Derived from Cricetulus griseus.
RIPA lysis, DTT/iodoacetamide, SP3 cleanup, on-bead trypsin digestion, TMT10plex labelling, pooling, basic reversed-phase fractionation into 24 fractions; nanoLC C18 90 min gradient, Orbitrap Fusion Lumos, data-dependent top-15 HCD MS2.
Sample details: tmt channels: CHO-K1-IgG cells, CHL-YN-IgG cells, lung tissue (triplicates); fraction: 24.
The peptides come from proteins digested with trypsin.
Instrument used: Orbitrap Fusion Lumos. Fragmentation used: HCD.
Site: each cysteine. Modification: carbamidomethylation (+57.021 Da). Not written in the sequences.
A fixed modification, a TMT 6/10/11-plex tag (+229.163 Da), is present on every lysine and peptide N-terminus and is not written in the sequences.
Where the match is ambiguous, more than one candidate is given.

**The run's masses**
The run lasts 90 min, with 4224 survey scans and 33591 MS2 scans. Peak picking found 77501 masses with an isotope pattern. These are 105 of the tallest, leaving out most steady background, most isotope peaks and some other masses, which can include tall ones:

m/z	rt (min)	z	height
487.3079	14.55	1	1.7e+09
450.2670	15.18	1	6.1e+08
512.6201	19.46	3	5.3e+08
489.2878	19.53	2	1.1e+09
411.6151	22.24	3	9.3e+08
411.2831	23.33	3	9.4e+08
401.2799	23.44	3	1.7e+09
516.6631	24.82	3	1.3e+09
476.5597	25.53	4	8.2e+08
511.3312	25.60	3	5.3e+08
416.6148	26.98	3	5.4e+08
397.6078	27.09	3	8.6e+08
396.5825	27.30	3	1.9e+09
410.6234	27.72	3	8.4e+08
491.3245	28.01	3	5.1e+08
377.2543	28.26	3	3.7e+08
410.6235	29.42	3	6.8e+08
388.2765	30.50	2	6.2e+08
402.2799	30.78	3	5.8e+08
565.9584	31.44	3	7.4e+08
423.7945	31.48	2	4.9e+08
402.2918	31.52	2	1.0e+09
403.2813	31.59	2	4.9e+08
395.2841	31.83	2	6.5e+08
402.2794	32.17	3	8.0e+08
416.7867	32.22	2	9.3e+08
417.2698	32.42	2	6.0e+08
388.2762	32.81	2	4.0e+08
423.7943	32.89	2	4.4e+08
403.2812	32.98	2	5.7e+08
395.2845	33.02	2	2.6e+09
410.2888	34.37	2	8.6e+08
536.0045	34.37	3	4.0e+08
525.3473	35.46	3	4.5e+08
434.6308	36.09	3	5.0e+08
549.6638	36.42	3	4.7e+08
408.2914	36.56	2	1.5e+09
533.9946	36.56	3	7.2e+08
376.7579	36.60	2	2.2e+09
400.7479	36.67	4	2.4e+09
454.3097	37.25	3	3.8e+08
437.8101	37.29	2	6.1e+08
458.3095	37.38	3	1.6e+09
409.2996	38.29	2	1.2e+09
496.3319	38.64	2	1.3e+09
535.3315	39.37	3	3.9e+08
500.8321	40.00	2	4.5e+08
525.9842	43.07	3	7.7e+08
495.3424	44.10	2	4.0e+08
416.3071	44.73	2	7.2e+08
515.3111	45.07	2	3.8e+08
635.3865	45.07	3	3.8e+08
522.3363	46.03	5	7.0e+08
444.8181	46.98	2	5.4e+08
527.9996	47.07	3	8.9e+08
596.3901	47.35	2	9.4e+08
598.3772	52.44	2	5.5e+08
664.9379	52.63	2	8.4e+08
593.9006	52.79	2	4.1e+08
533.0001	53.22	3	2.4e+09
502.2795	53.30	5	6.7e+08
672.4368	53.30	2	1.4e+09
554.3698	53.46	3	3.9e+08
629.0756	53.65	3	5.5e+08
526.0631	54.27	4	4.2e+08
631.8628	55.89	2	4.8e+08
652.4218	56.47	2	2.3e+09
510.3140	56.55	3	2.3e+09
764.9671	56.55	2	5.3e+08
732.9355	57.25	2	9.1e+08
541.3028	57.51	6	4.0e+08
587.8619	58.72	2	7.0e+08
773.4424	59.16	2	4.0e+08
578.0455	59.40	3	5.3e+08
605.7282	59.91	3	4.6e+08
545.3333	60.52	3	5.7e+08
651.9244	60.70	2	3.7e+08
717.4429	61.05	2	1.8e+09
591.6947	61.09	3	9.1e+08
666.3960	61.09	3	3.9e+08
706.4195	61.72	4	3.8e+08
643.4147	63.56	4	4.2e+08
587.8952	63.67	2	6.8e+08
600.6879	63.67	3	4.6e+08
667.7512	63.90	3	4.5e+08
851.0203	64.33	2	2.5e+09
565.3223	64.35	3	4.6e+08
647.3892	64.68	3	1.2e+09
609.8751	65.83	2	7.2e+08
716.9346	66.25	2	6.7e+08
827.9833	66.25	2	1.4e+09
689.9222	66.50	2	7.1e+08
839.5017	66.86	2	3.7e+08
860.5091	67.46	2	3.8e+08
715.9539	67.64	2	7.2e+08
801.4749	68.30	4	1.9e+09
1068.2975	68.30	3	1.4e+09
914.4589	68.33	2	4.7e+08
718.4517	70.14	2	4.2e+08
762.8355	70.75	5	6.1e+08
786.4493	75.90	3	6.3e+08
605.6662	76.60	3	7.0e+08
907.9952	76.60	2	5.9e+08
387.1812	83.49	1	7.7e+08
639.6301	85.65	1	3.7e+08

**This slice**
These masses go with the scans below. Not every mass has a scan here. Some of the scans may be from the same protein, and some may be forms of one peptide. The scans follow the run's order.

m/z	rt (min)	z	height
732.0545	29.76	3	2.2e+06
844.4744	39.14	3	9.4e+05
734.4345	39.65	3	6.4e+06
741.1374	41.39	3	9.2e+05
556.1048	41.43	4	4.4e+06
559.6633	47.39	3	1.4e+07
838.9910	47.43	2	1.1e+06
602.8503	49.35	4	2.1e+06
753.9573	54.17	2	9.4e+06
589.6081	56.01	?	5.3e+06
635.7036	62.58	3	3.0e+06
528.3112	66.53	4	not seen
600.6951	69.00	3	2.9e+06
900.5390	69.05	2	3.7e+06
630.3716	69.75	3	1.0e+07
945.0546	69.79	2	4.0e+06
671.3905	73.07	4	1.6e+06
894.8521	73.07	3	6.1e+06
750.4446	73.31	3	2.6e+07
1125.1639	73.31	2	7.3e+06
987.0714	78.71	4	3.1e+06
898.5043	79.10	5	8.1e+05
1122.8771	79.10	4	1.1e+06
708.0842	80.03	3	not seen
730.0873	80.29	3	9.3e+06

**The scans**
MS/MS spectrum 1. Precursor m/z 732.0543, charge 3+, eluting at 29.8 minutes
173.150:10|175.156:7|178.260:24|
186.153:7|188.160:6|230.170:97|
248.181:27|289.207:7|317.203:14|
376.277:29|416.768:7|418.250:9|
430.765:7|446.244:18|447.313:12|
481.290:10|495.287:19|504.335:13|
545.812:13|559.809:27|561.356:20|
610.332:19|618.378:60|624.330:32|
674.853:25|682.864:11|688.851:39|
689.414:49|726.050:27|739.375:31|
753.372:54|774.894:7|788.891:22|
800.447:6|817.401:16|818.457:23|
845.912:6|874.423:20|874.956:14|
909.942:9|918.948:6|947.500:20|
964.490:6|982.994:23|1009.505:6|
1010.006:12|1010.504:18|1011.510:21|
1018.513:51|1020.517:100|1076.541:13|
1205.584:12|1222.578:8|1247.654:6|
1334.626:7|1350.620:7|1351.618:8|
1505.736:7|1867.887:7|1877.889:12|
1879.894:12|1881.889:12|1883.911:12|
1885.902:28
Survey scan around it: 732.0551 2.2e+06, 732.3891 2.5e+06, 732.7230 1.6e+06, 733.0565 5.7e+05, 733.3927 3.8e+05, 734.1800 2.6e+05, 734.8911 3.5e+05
What each peak is:
y1	376.277
y2	447.313
y3	504.335
y4	561.356
y5	618.378
y6	689.414
y7	818.457
y8	947.500
y9	1076.541
y10	1205.584
y11	1334.626
y13++	874.956
b1	317.203
b2	446.244
b4++	430.765
b5++	495.287
b6++	559.809
b7	1247.654
b7++	624.330
b8++	688.851
b9	1505.736
b9++	753.372
b10++	788.891
b11++	817.401
b12++	845.912
b13++	874.423
b14++	909.942
y7-H2O	800.447
a1	289.207
a2	418.250
p-H2O+++	726.050
cleaved tag	230.170
Call: SEGKEEEEEAGGGAK (99%)
Protein: Chromodomain-helicase-DNA-binding protein 7 (Chd7, A0A8C2QGI9)

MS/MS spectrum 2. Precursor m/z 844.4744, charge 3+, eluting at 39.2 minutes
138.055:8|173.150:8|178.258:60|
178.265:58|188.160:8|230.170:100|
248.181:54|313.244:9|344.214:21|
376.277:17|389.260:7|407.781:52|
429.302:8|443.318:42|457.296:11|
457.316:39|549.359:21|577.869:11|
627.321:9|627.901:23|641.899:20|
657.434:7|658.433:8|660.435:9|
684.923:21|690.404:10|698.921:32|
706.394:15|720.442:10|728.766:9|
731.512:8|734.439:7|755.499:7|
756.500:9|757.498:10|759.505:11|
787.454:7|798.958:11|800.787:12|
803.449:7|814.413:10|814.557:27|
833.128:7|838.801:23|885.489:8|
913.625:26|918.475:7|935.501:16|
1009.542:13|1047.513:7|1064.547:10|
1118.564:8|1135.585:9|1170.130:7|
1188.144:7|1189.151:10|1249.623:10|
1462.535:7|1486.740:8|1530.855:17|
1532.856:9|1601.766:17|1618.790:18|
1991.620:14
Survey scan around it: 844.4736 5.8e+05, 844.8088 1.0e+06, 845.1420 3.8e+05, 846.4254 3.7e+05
What each peak is:
y4	706.394
y6	935.501
y7	1064.547
y8	1135.585
y9	1249.623
y13	1618.790
b1	344.214
b2	457.296
b3	814.557
b3++	407.781
b4	913.625
b4++	457.316
b6++	549.359
b7++	577.869
b8++	641.899
b9++	698.921
b10++	734.439
b11++	798.958
y6-NH3	918.475
y7-NH3	1047.513
y8-NH3	1118.564
y13-NH3	1601.766
b9-NH3++	690.404
a2	429.302
p-NH3+++	838.801
cleaved tag	230.170
Call: NLKVPSGQNAETQKTDN (99%)
Protein: N-alpha-acetyltransferase 50 (I79_003540, G3H065)

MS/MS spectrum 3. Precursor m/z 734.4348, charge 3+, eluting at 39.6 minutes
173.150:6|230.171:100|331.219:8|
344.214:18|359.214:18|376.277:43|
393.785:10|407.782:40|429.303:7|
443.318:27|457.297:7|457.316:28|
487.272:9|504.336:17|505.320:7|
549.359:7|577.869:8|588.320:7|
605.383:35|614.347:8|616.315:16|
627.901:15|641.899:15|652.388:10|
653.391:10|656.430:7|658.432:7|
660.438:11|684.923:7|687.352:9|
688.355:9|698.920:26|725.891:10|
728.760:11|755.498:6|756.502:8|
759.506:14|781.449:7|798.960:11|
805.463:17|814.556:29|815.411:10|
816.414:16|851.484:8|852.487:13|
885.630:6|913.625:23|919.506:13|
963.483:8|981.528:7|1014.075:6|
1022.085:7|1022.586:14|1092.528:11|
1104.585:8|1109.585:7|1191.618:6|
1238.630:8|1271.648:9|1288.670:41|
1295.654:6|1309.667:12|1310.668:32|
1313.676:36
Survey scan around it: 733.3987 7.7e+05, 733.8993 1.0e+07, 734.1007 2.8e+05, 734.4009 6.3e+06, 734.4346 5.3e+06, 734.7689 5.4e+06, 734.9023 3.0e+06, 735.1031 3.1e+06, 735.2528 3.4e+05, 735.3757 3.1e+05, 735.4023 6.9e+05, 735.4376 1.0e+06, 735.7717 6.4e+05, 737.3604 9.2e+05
Against scan 2, the neutral mass is about 330.12 Da lighter. The peaks in common include that scan's b3++, b4, b4++, b6++, b7++, b8++, b9++ and b11++. Moved by the same mass: scan 2's y4 to 376.277 (y1 here), y6 to 605.383 (y3 here), y8 to 805.463 (y5 here), y9 to 919.506 (y6 here), y13 to 1288.670 (y10 here).
What each peak is:
y1	376.277
y2	504.336
y3	605.383
y5	805.463
y6	919.506
y8	1104.585
y9	1191.618
y10	1288.670
b1	344.214
b2	457.297
b3	814.556
b3++	407.782
b4	913.625
b4++	457.316
b6++	549.359
b7++	577.869
b8++	641.899
b9++	698.920
b11++	798.960
y10-NH3	1271.648
a2	429.303
a4	885.630
p-NH3+++	728.760
cleaved tag	230.171
Call: NLKVPSGQNAETQK (99%)
Protein: N-alpha-acetyltransferase 50 (I79_003540, G3H065)
Further peaks fit a co-eluting peptide: EQEAQFEK (2+), giving b2 487.272, y2 505.320, b3 616.315, y3 652.388, b4 687.352, b5 815.411, y5 851.484

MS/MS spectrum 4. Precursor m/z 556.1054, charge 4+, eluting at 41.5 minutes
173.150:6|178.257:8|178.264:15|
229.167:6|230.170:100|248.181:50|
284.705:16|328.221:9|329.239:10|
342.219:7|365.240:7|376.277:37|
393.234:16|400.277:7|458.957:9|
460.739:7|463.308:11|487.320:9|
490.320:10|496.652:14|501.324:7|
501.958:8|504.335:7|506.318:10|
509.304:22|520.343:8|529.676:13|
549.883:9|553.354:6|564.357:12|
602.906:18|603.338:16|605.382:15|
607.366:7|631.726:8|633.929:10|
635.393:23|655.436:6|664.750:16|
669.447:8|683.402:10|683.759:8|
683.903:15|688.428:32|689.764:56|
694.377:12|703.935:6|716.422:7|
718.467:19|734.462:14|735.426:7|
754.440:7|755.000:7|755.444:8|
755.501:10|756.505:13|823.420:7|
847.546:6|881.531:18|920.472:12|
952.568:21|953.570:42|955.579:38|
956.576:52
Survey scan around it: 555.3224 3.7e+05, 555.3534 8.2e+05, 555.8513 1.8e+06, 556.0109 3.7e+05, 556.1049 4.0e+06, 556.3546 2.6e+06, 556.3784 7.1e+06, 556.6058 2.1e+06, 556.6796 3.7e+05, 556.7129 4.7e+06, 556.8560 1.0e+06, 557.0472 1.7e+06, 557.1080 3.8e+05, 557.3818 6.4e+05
What each peak is:
y1	376.277
y2	463.308
y3	564.357
y4	635.393
y5	734.462
y6	847.546
y7++	602.906
y9++	703.935
y11+++	631.726
b1	329.239
b5++	509.304
b6+++	458.957
b7+++	496.652
b8+++	529.676
b9+++	553.354
cleaved tag	230.170
Call: VKESDKLVATSK (99%)
Protein: Sorting nexin-9 (H671_2g5527, A0A061IJ46)

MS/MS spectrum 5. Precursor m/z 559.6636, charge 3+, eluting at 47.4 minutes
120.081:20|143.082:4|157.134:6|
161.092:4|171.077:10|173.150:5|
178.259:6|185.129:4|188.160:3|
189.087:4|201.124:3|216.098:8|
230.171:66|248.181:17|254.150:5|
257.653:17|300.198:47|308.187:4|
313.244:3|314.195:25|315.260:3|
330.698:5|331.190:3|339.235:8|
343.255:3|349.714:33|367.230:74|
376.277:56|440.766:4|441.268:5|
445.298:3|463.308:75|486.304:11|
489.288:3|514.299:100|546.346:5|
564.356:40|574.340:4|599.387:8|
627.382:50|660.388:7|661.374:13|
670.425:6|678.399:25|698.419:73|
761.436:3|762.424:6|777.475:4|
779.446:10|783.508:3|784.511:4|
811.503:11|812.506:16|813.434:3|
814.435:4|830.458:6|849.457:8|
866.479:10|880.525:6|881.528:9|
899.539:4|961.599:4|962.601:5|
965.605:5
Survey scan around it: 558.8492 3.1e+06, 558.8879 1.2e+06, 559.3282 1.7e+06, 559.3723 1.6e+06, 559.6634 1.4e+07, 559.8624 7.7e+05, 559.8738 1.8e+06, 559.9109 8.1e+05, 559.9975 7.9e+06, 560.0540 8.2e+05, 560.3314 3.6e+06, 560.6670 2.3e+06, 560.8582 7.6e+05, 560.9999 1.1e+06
What each peak is:
y1	376.277
y2	463.308
y3	564.356
y4	678.399
y5	779.446
y6	866.479
b1	367.230
b2	514.299
b2++	257.653
b3	627.382
b3++	314.195
b4	698.419
b4++	349.714
b5	811.503
y2-H2O	445.298
y3-H2O	546.346
y4-H2O	660.388
y4-NH3	661.374
y4-H2O++	330.698
y4-NH3++	331.190
y5-H2O	761.436
y5-NH3	762.424
y6-NH3	849.457
b6-H2O	880.525
b6-H2O++	440.766
a1	339.235
a2	486.304
a3	599.387
a4	670.425
a5	783.508
int IA-CO	157.134
int ST-CO	161.092
int ST-H2O	171.077
int IA	185.129
int ST	189.087
int LS	201.124
int TN	216.098
imm(F)	120.081
cleaved tag	230.171
Call: HFIALSTNTSK (99%)
Protein: Glucose-6-phosphate isomerase (GPI, P50309)

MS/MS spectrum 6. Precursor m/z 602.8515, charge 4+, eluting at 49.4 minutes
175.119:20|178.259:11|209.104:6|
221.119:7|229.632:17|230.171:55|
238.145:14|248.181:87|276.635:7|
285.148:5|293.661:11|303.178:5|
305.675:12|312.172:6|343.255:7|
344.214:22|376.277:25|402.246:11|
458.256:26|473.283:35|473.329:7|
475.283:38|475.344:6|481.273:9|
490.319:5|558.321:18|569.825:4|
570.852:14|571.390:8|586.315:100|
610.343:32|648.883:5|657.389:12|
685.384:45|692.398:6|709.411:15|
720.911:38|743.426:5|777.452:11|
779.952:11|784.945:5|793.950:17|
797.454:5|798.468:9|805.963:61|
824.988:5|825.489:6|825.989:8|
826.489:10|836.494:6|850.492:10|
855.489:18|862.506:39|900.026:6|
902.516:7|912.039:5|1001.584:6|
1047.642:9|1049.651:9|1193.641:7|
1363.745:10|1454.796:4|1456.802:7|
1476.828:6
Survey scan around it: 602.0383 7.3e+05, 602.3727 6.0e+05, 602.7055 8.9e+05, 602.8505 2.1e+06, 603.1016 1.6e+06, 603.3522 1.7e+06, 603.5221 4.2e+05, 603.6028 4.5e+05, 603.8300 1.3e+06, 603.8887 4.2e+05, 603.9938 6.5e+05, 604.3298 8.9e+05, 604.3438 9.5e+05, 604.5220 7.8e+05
What each peak is: none
Call: unassigned

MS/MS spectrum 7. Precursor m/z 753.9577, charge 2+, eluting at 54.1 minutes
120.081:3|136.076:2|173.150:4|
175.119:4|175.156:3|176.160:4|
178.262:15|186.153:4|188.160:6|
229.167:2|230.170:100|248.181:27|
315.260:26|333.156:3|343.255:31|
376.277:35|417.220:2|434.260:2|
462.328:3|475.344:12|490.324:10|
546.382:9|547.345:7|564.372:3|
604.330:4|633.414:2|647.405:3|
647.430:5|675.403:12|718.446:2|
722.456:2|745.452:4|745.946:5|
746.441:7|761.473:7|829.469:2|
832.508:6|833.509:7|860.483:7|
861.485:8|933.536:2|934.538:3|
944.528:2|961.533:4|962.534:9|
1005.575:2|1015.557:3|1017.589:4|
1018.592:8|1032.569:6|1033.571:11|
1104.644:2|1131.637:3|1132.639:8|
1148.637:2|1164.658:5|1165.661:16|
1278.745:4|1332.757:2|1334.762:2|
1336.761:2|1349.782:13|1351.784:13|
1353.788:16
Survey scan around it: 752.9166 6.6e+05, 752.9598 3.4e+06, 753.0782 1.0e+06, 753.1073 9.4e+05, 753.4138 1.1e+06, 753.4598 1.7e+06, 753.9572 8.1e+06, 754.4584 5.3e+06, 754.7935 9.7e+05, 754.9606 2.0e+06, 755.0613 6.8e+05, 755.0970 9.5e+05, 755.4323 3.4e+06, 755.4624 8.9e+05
What each peak is:
y1	376.277
y2	475.344
y3	546.382
y4	647.430
y5	761.473
y6	832.508
y8	1017.589
y9	1164.658
b1	343.255
b2	490.324
b3	547.345
b4	675.403
b5	746.441
b6	860.483
b7	961.533
b8	1032.569
b9	1131.637
a1	315.260
a2	462.328
a4	647.405
a5	718.446
a7	933.536
int FGQ	333.156
imm(F)	120.081
cleaved tag	230.170
Call: IFGQANTAVK (99%)
Protein: Long-chain-fatty-acid--CoA ligase (I79_020004, G3I8X2)

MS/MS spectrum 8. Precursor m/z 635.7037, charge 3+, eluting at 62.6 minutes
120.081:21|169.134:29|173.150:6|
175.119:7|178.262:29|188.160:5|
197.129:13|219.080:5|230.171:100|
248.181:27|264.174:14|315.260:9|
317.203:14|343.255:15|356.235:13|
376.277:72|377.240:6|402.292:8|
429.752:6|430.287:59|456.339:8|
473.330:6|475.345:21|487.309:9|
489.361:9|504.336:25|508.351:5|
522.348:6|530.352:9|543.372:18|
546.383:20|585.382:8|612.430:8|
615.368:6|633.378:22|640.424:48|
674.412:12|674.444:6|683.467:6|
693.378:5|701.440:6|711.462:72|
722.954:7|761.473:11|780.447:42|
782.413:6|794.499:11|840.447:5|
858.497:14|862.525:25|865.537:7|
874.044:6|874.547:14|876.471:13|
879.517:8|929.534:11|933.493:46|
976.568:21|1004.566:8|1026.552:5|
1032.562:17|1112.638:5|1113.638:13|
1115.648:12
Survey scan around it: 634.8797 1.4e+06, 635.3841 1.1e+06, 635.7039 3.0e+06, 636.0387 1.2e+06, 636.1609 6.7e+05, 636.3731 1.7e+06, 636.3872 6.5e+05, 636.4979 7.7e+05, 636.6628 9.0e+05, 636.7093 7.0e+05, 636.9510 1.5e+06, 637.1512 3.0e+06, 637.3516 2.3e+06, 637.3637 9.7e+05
What each peak is:
y1	376.277
y2	504.336
y3	633.378
y4	780.447
y5	879.517
y6	976.568
b1	317.203
b2	430.287
b4	640.424
b5	711.462
b6	858.497
b7	929.534
y2-NH3	487.309
y3-H2O	615.368
b6-CH4SO	794.499
b7-CH4SO	865.537
a2	402.292
a4	612.430
a5	683.467
int PV-CO	169.134
int PV	197.129
int AM(+15.99)	219.080
imm(F)	120.081
cleaved tag	230.171
Call: SIPLAM(+15.99)APVFEQK (99%)
Protein: Coatomer subunit gamma (Copg2, A0A9J7F3U9)

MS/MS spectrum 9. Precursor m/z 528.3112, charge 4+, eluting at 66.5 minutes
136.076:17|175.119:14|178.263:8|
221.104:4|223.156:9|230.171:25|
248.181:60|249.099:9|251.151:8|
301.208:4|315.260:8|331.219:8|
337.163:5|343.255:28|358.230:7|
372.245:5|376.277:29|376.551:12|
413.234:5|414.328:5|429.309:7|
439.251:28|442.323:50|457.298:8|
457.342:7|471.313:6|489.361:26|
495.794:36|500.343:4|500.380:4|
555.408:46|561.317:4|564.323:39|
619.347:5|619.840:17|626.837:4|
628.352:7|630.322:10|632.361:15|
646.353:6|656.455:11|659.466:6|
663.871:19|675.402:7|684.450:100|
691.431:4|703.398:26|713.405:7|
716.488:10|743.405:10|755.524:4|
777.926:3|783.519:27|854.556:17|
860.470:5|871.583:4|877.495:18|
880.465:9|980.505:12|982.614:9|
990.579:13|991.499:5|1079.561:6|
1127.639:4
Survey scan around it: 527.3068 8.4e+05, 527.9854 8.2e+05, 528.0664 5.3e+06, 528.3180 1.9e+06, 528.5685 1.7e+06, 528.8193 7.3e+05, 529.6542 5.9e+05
What each peak is: none
Call: none found

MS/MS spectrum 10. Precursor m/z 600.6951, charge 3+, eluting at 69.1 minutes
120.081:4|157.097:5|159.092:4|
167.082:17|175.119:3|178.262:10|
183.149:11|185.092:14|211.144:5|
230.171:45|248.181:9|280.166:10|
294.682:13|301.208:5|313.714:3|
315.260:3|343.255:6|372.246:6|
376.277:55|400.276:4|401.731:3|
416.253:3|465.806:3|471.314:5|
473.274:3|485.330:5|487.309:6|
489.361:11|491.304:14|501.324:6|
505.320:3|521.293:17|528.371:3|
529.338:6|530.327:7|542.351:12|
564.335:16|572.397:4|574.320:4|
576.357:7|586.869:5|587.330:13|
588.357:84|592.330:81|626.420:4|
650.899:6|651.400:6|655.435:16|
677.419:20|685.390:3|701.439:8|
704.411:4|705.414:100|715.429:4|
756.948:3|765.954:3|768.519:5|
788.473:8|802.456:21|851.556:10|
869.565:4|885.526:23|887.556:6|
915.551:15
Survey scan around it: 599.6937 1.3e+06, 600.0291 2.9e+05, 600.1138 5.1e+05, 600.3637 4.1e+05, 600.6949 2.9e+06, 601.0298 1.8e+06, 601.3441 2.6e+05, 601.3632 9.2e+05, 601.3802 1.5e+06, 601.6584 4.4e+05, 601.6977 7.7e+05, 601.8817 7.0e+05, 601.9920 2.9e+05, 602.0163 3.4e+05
What each peak is:
y1	376.277
y2	491.304
y3	588.357
y3++	294.682
y4	701.439
y5	788.473
y6	885.526
b3	521.293
b4	592.330
b5	705.414
b7	915.551
b2-H2O	416.253
b4-H2O	574.320
a4	564.335
a5	677.419
a7	887.556
int PS-CO	157.097
int PS-H2O	167.082
int IP-CO	183.149
int PS	185.092
int IP	211.144
imm(F)	120.081
cleaved tag	230.171
Call: FGSAIPIPSLPDK (99%)
Protein: Sorting nexin-9 (H671_2g5527, A0A061IJ46)

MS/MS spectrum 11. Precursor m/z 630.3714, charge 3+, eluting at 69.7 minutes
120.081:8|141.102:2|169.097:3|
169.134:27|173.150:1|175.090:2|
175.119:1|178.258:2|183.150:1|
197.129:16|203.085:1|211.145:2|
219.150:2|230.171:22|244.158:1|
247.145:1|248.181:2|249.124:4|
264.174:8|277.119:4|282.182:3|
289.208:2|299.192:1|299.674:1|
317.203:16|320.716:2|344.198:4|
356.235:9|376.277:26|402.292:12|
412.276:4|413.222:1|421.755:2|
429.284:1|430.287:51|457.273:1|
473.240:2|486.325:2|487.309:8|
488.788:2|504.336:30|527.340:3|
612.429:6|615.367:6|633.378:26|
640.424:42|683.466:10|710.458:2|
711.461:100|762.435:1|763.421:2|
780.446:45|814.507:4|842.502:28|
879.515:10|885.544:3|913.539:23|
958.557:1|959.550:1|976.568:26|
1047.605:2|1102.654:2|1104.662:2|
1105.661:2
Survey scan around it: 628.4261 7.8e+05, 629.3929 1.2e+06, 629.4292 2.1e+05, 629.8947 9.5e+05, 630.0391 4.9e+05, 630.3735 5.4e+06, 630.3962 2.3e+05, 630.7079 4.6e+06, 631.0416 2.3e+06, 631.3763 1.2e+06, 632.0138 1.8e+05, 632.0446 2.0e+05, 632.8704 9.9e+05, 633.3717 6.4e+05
Against scan 8, this peptide measures about 16.00 Da lighter. Shared peaks include scan 8's b4, b5, y1, y2, y3, y4, y5 and y6. Shifted by that mass: that scan's b6 to 842.502, b7 to 913.539.
What each peak is:
y1	376.277
y2	504.336
y3	633.378
y4	780.446
y5	879.515
y6	976.568
y6++	488.788
y7	1047.605
b1	317.203
b2	430.287
b3	527.340
b4	640.424
b5	711.461
b6	842.502
b7	913.539
y2-H2O	486.325
y2-NH3	487.309
y2-NH3++	244.158
y3-H2O	615.367
y4-H2O	762.435
y4-NH3	763.421
y6-H2O	958.557
b2-H2O	412.276
a1	289.208
a2	402.292
a4	612.429
a5	683.466
a6	814.507
a7	885.544
int AP-CO	141.102
int AP	169.097
int PV-CO	169.134
int AM-CO	175.090
int IP-CO	183.150
int PV	197.129
int AM	203.085
int IP	211.145
int VF-CO	219.150
int VF	247.145
int FE-CO	249.124
int FE	277.119
int PLA	282.182
int PVF	344.198
int PLAM	413.222
int PVFE	473.240
imm(F)	120.081
cleaved tag	230.171
Call: SIPLAMAPVFEQK (99%)
Protein: Coatomer subunit gamma (Copg2, A0A9J7F3U9)

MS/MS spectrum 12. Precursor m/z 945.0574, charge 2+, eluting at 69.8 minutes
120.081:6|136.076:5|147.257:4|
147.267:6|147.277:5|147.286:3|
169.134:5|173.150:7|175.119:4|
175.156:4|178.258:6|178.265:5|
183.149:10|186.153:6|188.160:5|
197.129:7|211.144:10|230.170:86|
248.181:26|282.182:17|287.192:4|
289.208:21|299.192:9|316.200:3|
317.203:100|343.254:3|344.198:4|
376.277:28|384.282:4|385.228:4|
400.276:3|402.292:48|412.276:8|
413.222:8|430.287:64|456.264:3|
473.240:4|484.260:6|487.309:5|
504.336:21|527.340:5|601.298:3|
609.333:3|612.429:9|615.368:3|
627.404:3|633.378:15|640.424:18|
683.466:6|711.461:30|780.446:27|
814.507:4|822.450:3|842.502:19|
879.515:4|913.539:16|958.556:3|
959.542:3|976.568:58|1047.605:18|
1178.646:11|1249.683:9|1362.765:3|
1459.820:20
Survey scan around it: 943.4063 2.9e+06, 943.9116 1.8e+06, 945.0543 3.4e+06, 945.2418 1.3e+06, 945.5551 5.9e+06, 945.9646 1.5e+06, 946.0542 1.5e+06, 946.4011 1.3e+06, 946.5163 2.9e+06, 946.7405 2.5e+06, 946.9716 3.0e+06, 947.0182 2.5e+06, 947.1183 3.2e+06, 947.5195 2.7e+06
Same neutral mass as scan 11, in a different charge state and at about the same time. Shared peaks include scan 11's b7, y1, y2, y3, y4, y5, y6 and y7.
What each peak is:
y1	376.277
y2	504.336
y3	633.378
y4	780.446
y5	879.515
y6	976.568
y7	1047.605
y8	1178.646
y9	1249.683
y10	1362.765
y11	1459.820
b1	317.203
b2	430.287
b3	527.340
b4	640.424
b5	711.461
b6	842.502
b7	913.539
y2-NH3	487.309
y3-H2O	615.368
y6-H2O	958.556
y6-NH3	959.542
b2-H2O	412.276
a1	289.208
a2	402.292
a4	612.429
a5	683.466
a6	814.507
int PV-CO	169.134
int IP-CO	183.149
int PV	197.129
int IP	211.144
int PLA	282.182
int PVF	344.198
int PLAM	413.222
int PVFE	473.240
int PLAMA	484.260
int PVFEQ	601.298
imm(F)	120.081
cleaved tag	230.170
Call: SIPLAMAPVFEQK (99%)
Protein: Coatomer subunit gamma (Copg2, A0A9J7F3U9)

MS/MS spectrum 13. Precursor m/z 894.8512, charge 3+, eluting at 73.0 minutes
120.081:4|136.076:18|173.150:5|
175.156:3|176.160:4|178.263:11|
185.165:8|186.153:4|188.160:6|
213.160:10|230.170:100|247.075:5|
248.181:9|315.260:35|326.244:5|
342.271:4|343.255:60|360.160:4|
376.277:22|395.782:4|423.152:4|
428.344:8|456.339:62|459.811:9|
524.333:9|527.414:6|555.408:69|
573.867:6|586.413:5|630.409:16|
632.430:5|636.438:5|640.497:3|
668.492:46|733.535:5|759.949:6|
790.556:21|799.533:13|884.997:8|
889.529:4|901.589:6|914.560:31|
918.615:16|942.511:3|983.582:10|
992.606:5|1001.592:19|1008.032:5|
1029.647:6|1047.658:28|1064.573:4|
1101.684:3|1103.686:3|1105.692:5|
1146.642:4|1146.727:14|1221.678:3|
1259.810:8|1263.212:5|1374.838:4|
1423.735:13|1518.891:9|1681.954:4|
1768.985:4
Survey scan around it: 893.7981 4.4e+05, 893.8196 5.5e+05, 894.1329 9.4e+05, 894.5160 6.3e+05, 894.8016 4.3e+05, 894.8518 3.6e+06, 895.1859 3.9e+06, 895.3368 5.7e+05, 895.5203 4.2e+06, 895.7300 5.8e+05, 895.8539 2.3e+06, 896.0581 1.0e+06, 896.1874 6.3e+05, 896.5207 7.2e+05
What each peak is:
y1	376.277
y2	733.535
y3	790.556
y3++	395.782
y4	918.615
y4++	459.811
y5	1047.658
y5++	524.333
y6	1146.727
y6++	573.867
y7	1259.810
y7++	630.409
y8	1374.838
y10	1518.891
y10++	759.949
y11	1681.954
y12	1768.985
y12++	884.997
y13++	942.511
y14++	1008.032
y15++	1064.573
b1	343.255
b2	456.339
b3	555.408
b4	668.492
b5	799.533
b6	914.560
b7	1001.592
b9	1221.678
b11	1423.735
y4-NH3	901.589
y5-H2O	1029.647
b7-H2O	983.582
b8-H2O	1146.642
a1	315.260
a2	428.344
a3	527.414
a4	640.497
int IV-CO	185.165
int IV	213.160
int MD	247.075
int IVI	326.244
int IMD	360.160
int DSYG	423.152
imm(Y)	136.076
cleaved tag	230.170
Call: IIVIMDSYGSDLVEQGKK (99%)
Protein: Long-chain-fatty-acid--CoA ligase (I79_020004, G3I8X2)

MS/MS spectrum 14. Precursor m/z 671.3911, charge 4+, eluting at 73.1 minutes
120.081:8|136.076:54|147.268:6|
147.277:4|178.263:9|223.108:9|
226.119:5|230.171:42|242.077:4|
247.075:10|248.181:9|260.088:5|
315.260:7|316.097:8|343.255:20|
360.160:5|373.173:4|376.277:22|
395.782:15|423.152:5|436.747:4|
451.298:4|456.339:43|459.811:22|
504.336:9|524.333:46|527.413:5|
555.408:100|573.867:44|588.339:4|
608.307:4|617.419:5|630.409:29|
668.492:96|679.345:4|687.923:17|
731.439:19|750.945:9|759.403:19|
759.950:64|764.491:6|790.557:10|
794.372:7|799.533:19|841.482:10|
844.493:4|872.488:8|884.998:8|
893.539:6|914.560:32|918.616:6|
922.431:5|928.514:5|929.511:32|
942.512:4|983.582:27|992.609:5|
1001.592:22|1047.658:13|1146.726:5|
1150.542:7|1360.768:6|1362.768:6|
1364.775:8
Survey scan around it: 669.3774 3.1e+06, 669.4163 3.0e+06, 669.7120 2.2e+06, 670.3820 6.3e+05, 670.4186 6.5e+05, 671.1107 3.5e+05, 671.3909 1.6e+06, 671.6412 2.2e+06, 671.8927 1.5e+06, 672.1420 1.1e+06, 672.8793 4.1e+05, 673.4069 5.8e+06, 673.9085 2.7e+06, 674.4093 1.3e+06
The same neutral mass as scan 13, at another charge and at about the same time. Recurring here: scan 13's y5, y5++, y6, y6++, y7++, y10++, y12++ and y13++.
What each peak is:
y1	376.277
y3	790.557
y3++	395.782
y4	918.616
y4++	459.811
y5	1047.658
y5++	524.333
y6	1146.726
y6++	573.867
y7++	630.409
y8++	687.923
y9++	731.439
y10++	759.950
y11++	841.482
y12++	884.998
y13++	942.512
b1	343.255
b2	456.339
b3	555.408
b4	668.492
b5	799.533
b6	914.560
b7	1001.592
y4-NH3++	451.298
y10-H2O++	750.945
b7-H2O	983.582
a1	315.260
a3	527.413
int GSD-H2O	242.077
int MD	247.075
int GSD	260.088
int IMD	360.160
int GSDL	373.173
int DSYG	423.152
imm(Y)	136.076
cleaved tag	230.171
Call: IIVIMDSYGSDLVEQGKK (99%)
Protein: Long-chain-fatty-acid--CoA ligase (I79_020004, G3I8X2)

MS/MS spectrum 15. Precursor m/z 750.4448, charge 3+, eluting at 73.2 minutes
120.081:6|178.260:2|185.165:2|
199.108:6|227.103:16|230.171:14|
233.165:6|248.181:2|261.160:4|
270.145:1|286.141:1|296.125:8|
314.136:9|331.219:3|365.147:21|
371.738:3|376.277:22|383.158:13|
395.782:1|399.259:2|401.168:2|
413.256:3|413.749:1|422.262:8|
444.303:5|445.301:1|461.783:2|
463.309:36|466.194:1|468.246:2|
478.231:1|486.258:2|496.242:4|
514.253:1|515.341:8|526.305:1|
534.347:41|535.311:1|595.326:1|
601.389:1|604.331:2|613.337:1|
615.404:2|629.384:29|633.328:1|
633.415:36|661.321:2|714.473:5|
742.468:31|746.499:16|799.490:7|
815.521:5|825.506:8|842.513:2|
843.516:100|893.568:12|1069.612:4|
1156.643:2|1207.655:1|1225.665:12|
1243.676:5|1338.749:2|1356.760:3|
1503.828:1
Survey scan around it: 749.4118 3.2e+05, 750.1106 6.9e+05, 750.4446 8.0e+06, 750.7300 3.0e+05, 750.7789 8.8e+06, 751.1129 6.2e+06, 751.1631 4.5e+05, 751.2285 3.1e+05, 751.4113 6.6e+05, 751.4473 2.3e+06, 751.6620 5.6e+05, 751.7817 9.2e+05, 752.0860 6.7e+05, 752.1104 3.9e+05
What each peak is:
y1	376.277
y2	463.309
y3	534.347
y4	633.415
y5	746.499
y6	893.568
b1	331.219
b2	444.303
b3	515.341
b4	629.384
b5	742.468
b6	843.516
b8	1069.612
b9	1156.643
b10	1243.676
b11	1356.760
b12	1503.828
y2-H2O	445.301
y4-H2O	615.404
b6-H2O	825.506
b10-H2O	1225.665
b11-H2O	1338.749
a4	601.389
a5	714.473
a6	815.521
int TP	199.108
int PE	227.103
int LF-CO	233.165
int LF	261.160
int PES-H2O	296.125
int PES	314.136
int PESS	401.168
int PESSL	514.253
int PESSLF	661.321
imm(F)	120.081
cleaved tag	230.171
Call: TLANLTPESSLFIVASK (99%)
Protein: Glucose-6-phosphate isomerase (GPI, P50309)

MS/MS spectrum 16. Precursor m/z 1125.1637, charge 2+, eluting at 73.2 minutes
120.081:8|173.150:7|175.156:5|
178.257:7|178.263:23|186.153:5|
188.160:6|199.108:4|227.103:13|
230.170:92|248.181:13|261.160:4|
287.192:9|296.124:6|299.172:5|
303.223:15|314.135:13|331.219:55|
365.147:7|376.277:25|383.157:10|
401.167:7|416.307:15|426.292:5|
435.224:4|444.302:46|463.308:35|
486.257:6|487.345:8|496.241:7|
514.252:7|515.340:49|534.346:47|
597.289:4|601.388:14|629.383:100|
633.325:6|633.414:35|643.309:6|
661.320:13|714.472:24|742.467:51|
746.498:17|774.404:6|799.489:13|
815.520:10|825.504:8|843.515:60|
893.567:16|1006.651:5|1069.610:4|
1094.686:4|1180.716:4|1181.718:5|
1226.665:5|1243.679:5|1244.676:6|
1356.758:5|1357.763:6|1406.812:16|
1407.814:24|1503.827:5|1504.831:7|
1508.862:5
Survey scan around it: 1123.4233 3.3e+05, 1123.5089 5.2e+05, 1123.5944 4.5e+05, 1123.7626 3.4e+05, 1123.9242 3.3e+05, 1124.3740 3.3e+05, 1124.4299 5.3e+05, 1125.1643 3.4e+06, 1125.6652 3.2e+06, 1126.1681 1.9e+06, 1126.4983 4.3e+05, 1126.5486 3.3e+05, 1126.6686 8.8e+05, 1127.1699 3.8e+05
The same neutral mass as scan 15, at another charge and at about the same time. Recurring here: scan 15's b11, b12, y1, y2, y3, y4, y5 and y6.
What each peak is:
y1	376.277
y2	463.308
y3	534.346
y4	633.414
y5	746.498
y6	893.567
y7	1006.651
y9	1180.716
y11	1406.812
b1	331.219
b2	444.302
b3	515.340
b4	629.383
b5	742.467
b6	843.515
b8	1069.610
b10	1243.679
b11	1356.758
b12	1503.827
b2-H2O	426.292
b6-H2O	825.504
a1	303.223
a2	416.307
a3	487.345
a4	601.388
a5	714.472
a6	815.520
int TP	199.108
int PE	227.103
int LF	261.160
int PES-H2O	296.124
int LAN	299.172
int PES	314.135
int PESS	401.167
int SSLF	435.224
int PESSL	514.252
int PESSLF	661.320
imm(F)	120.081
cleaved tag	230.170
y9 M+1	1181.718
b10 M+1	1244.676
b11 M+1	1357.763
y11 M+1	1407.814
b12 M+1	1504.831
Call: TLANLTPESSLFIVASK (99%)
Protein: Glucose-6-phosphate isomerase (GPI, P50309)

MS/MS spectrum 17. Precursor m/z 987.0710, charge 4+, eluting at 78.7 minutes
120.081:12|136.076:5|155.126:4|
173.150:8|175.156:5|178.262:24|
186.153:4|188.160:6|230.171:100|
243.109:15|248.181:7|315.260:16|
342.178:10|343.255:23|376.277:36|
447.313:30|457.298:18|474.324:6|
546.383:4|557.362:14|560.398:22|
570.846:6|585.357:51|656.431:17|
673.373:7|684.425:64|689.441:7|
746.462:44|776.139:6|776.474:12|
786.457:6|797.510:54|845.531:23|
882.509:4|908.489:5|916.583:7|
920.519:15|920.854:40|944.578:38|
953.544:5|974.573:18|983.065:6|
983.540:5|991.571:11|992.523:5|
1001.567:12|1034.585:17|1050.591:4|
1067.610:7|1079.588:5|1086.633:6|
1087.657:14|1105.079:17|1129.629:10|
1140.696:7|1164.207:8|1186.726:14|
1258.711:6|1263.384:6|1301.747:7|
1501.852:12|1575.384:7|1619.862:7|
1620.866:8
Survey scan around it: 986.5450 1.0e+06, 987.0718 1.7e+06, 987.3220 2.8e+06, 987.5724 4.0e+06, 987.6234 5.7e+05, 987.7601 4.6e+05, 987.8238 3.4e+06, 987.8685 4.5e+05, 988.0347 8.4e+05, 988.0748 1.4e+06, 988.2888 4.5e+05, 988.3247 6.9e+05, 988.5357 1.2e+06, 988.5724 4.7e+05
What each peak is:
y1	376.277
y2	447.313
y3	560.398
y4	689.441
y5	746.462
y6	845.531
y7	974.573
y8	1087.657
y9	1186.726
y10	1301.747
y14+++	776.139
b1	343.255
b2	457.298
b3	585.357
b4	684.425
b5	797.510
b6	944.578
b8	1140.696
b12	1619.862
b17+++	920.519
b18+++	953.544
a1	315.260
a3	557.362
a4	656.431
a6	916.583
int NQ	243.109
int NQV	342.178
imm(F)	120.081
imm(Y)	136.076
cleaved tag	230.171
y14+++ M+1	776.474
b17+++ M+1	920.854
b12 M+1	1620.866
Call: LNQVIFPVSYNDKFYKDVLEVGELAK (99%)
Protein: N-alpha-acetyltransferase 50 (I79_003540, G3H065)

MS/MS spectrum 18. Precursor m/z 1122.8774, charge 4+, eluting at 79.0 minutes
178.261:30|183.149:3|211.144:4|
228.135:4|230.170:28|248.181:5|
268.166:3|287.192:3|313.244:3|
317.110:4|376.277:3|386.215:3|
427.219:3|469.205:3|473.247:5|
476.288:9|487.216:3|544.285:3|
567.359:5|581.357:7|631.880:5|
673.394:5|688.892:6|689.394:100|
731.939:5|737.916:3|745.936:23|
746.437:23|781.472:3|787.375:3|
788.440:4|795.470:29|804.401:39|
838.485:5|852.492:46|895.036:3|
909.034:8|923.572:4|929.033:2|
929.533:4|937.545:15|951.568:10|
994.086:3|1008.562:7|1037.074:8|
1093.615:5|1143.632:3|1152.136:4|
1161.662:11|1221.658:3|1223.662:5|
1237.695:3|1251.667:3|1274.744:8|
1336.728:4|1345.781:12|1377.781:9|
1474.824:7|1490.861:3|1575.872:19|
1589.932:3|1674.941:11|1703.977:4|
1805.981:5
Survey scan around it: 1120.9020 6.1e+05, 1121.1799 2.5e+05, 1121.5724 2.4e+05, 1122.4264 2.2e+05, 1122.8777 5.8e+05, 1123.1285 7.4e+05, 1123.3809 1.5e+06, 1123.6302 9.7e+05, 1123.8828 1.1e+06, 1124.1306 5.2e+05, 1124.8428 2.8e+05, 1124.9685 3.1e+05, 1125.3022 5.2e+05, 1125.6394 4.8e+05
What each peak is:
y4	386.215
y5	473.247
y6	544.285
y8	804.401
y9	1161.662
y10	1274.744
y11	1345.781
y11++	673.394
y12	1474.824
y12++	737.916
y13	1575.872
y13++	788.440
y14	1674.941
y15	1805.981
y17++	1008.562
y18++	1037.074
y19++	1093.615
y23++	1251.667
y25++	1336.728
b1	287.192
b5	951.568
b5++	476.288
b7++	581.357
b8++	631.880
b9	1377.781
b9++	689.394
b10	1490.861
b10++	745.936
b11	1589.932
b11++	795.470
b12	1703.977
b12++	852.492
b13++	909.034
b14++	937.545
b15++	994.086
b19++	1152.136
y8-NH3	787.375
b14-NH3++	929.033
a5	923.572
int PI-CO	183.149
int PI	211.144
int NI	228.135
int LGP	268.166
int GGSD	317.110
int PITD	427.219
cleaved tag	230.170
b10++ M+1	746.437
b14-NH3++ M+1	929.533
Call: GYSGKPITDIVNIGIGGSDLGPLMVTEALKPYASGGPR (99%)
Protein: Glucose-6-phosphate isomerase (GPI, P50309)

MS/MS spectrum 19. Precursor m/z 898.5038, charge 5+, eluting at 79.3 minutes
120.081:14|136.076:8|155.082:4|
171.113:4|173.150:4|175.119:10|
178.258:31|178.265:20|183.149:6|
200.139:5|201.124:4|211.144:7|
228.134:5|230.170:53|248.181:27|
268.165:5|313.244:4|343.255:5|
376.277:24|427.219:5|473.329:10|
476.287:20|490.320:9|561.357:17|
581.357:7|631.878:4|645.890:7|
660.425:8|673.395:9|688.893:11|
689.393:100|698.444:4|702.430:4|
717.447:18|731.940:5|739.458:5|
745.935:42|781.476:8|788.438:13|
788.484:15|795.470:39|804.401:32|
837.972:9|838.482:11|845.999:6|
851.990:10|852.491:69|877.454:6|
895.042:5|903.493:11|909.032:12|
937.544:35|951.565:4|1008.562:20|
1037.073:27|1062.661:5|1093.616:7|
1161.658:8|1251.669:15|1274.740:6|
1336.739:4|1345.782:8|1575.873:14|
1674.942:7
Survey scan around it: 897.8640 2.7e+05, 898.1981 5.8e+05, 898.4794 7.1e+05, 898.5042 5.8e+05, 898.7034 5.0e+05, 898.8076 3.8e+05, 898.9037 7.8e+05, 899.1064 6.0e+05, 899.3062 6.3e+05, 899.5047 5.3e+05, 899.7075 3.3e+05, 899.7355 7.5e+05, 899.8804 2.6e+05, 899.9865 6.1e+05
The same neutral mass as scan 18, at another charge and at about the same time. The peaks in common include that scan's y11++, y13, y13++, y14, y17++, y18++, y19++ and y23++.
What each peak is:
y1	175.119
y8	804.401
y9	1161.658
y10	1274.740
y11	1345.782
y11++	673.395
y13	1575.873
y13++	788.438
y14	1674.942
y14++	837.972
y15++	903.493
y17++	1008.562
y18++	1037.073
y19++	1093.616
y23++	1251.669
b5	951.565
b5++	476.287
b7++	581.357
b8++	631.878
b9++	689.393
b10++	745.935
b11++	795.470
b12++	852.491
b13++	909.032
b14++	937.544
int GP	155.082
int IG	171.113
int PI-CO	183.149
int NI-CO	200.139
int VT	201.124
int PI	211.144
int NI	228.134
int LGP	268.165
int PITD	427.219
imm(Y)	136.076
cleaved tag	230.170
Call: GYSGKPITDIVNIGIGGSDLGPLMVTEALKPYASGGPR (99%)
Protein: Glucose-6-phosphate isomerase (GPI, P50309)

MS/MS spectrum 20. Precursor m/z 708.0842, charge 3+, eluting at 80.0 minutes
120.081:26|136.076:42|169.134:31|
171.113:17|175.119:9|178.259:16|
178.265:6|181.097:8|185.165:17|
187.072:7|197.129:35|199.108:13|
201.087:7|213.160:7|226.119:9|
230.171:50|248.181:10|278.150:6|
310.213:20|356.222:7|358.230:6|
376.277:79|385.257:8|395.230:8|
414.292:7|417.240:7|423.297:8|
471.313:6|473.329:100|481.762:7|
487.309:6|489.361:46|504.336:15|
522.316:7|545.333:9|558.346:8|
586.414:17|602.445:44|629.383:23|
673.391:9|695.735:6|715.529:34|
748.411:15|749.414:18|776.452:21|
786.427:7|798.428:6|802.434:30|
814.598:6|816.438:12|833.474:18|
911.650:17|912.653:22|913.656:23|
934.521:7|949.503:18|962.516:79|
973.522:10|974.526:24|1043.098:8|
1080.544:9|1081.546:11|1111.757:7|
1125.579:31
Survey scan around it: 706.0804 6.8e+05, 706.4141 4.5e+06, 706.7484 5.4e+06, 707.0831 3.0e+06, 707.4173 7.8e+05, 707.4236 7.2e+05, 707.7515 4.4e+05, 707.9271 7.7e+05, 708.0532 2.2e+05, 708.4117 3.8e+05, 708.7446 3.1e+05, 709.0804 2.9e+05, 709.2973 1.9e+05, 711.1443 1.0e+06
What each peak is: none
Call: no peptide assigned
Several fragments fit a peptide of similar m/z: QLSAFGEYVAEILPK (3+), giving y1 376.277, b2 471.313, y2 473.329, b3 558.346, y3 586.414, b4 629.383, b5 776.452, b6 833.474, b7 962.516, b8 1125.579

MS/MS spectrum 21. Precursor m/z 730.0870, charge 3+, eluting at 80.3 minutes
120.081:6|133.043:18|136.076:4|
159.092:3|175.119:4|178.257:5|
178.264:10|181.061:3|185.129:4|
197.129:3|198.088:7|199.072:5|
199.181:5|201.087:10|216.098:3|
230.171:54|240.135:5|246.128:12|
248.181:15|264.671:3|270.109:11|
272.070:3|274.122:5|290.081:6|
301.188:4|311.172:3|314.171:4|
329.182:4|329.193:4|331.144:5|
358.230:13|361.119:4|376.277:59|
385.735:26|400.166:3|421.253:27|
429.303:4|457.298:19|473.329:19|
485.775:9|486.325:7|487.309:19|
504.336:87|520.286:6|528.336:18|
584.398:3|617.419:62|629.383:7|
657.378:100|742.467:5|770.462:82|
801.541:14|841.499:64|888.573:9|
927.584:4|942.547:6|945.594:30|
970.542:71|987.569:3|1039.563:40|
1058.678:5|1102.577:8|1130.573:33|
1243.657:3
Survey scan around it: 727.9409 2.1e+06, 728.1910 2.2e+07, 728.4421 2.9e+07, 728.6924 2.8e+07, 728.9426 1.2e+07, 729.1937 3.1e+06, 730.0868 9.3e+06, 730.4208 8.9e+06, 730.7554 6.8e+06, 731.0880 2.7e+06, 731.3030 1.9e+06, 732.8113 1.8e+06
What each peak is:
y1	376.277
y2	504.336
y3	617.419
y5	801.541
y6	888.573
y7	945.594
y8	1058.678
b1	358.230
b2	457.298
b3	528.336
b4	657.378
b5	770.462
b6	841.499
b7	970.542
b8	1130.573
b9	1243.657
y2-H2O	486.325
y2-NH3	487.309
y7-H2O	927.584
a2	429.303
a4	629.383
a5	742.467
a7	942.547
a8	1102.577
int LA	185.129
int GSA-H2O	198.088
int AE	201.087
int GSA	216.098
int CI-CO	246.128
int EC-H2O	272.070
int CI	274.122
int EC	290.081
int AEL	314.171
int IGSA	329.182
int CIG	331.144
int AEC	361.119
imm(C(cam))	133.043
cleaved tag	230.171
Call: QVAELAECIGSALIQK (99%)
Protein: Long-chain-fatty-acid--CoA ligase (I79_020004, G3I8X2)

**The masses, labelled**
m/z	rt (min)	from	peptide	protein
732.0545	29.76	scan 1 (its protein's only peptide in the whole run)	SEGKEEEEEAGGGAK	Chd7 (rests on one peptide)
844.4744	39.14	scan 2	NLKVPSGQNAETQKTDN	N-alpha-acetyltransferase 50 (G3H065)
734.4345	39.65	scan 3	NLKVPSGQNAETQK	N-alpha-acetyltransferase 50 (G3H065)
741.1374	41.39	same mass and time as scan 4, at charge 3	VKESDKLVATSK	Sorting nexin-9 (A0A061IJ46)
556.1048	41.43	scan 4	VKESDKLVATSK	Sorting nexin-9 (A0A061IJ46)
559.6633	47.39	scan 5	HFIALSTNTSK	GPI
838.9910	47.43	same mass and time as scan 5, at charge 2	HFIALSTNTSK	GPI
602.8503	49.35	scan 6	unlabelled	-
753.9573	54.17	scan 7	IFGQANTAVK	Long-chain-fatty-acid--CoA ligase (G3I8X2)
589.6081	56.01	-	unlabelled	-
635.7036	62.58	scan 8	SIPLAM(+15.99)APVFEQK	Copg2
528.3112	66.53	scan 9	unlabelled	-
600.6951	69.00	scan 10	FGSAIPIPSLPDK	Sorting nexin-9 (A0A061IJ46)
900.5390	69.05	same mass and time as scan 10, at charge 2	FGSAIPIPSLPDK	Sorting nexin-9 (A0A061IJ46)
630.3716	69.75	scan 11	SIPLAMAPVFEQK	Copg2
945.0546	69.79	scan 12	SIPLAMAPVFEQK	Copg2
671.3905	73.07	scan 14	IIVIMDSYGSDLVEQGKK	Long-chain-fatty-acid--CoA ligase (G3I8X2)
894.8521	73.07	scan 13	IIVIMDSYGSDLVEQGKK	Long-chain-fatty-acid--CoA ligase (G3I8X2)
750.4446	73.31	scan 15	TLANLTPESSLFIVASK	GPI
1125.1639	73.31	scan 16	TLANLTPESSLFIVASK	GPI
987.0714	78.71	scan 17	LNQVIFPVSYNDKFYKDVLEVGELAK	N-alpha-acetyltransferase 50 (G3H065)
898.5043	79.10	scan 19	GYSGKPITDIVNIGIGGSDLGPLMVTEALKPYASGGPR	GPI
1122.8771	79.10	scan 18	GYSGKPITDIVNIGIGGSDLGPLMVTEALKPYASGGPR	GPI
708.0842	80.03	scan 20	unlabelled	-
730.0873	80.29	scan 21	QVAELAECIGSALIQK	Long-chain-fatty-acid--CoA ligase (G3I8X2)

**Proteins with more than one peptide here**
- Scans 2, 3 and 17: 3 peptides of N-alpha-acetyltransferase 50 (I79_003540, G3H065). These scans cover residues 109-134 and 200-216 of its 216 residues.
- Scans 4 and 10: 2 peptides of Sorting nexin-9 (H671_2g5527, A0A061IJ46). These scans cover residues 293-305 and 531-542 of its 835 residues.
- Scans 5, 15, 16, 18 and 19: 3 peptides of Glucose-6-phosphate isomerase (GPI, P50309). These scans cover residues 143-180, 195-211 and 242-252 of its 558 residues.
- Scans 7, 13, 14 and 21: 3 peptides of Long-chain-fatty-acid--CoA ligase (I79_020004, G3I8X2). These scans cover residues 125-140, 223-240 and 403-412 of its 724 residues.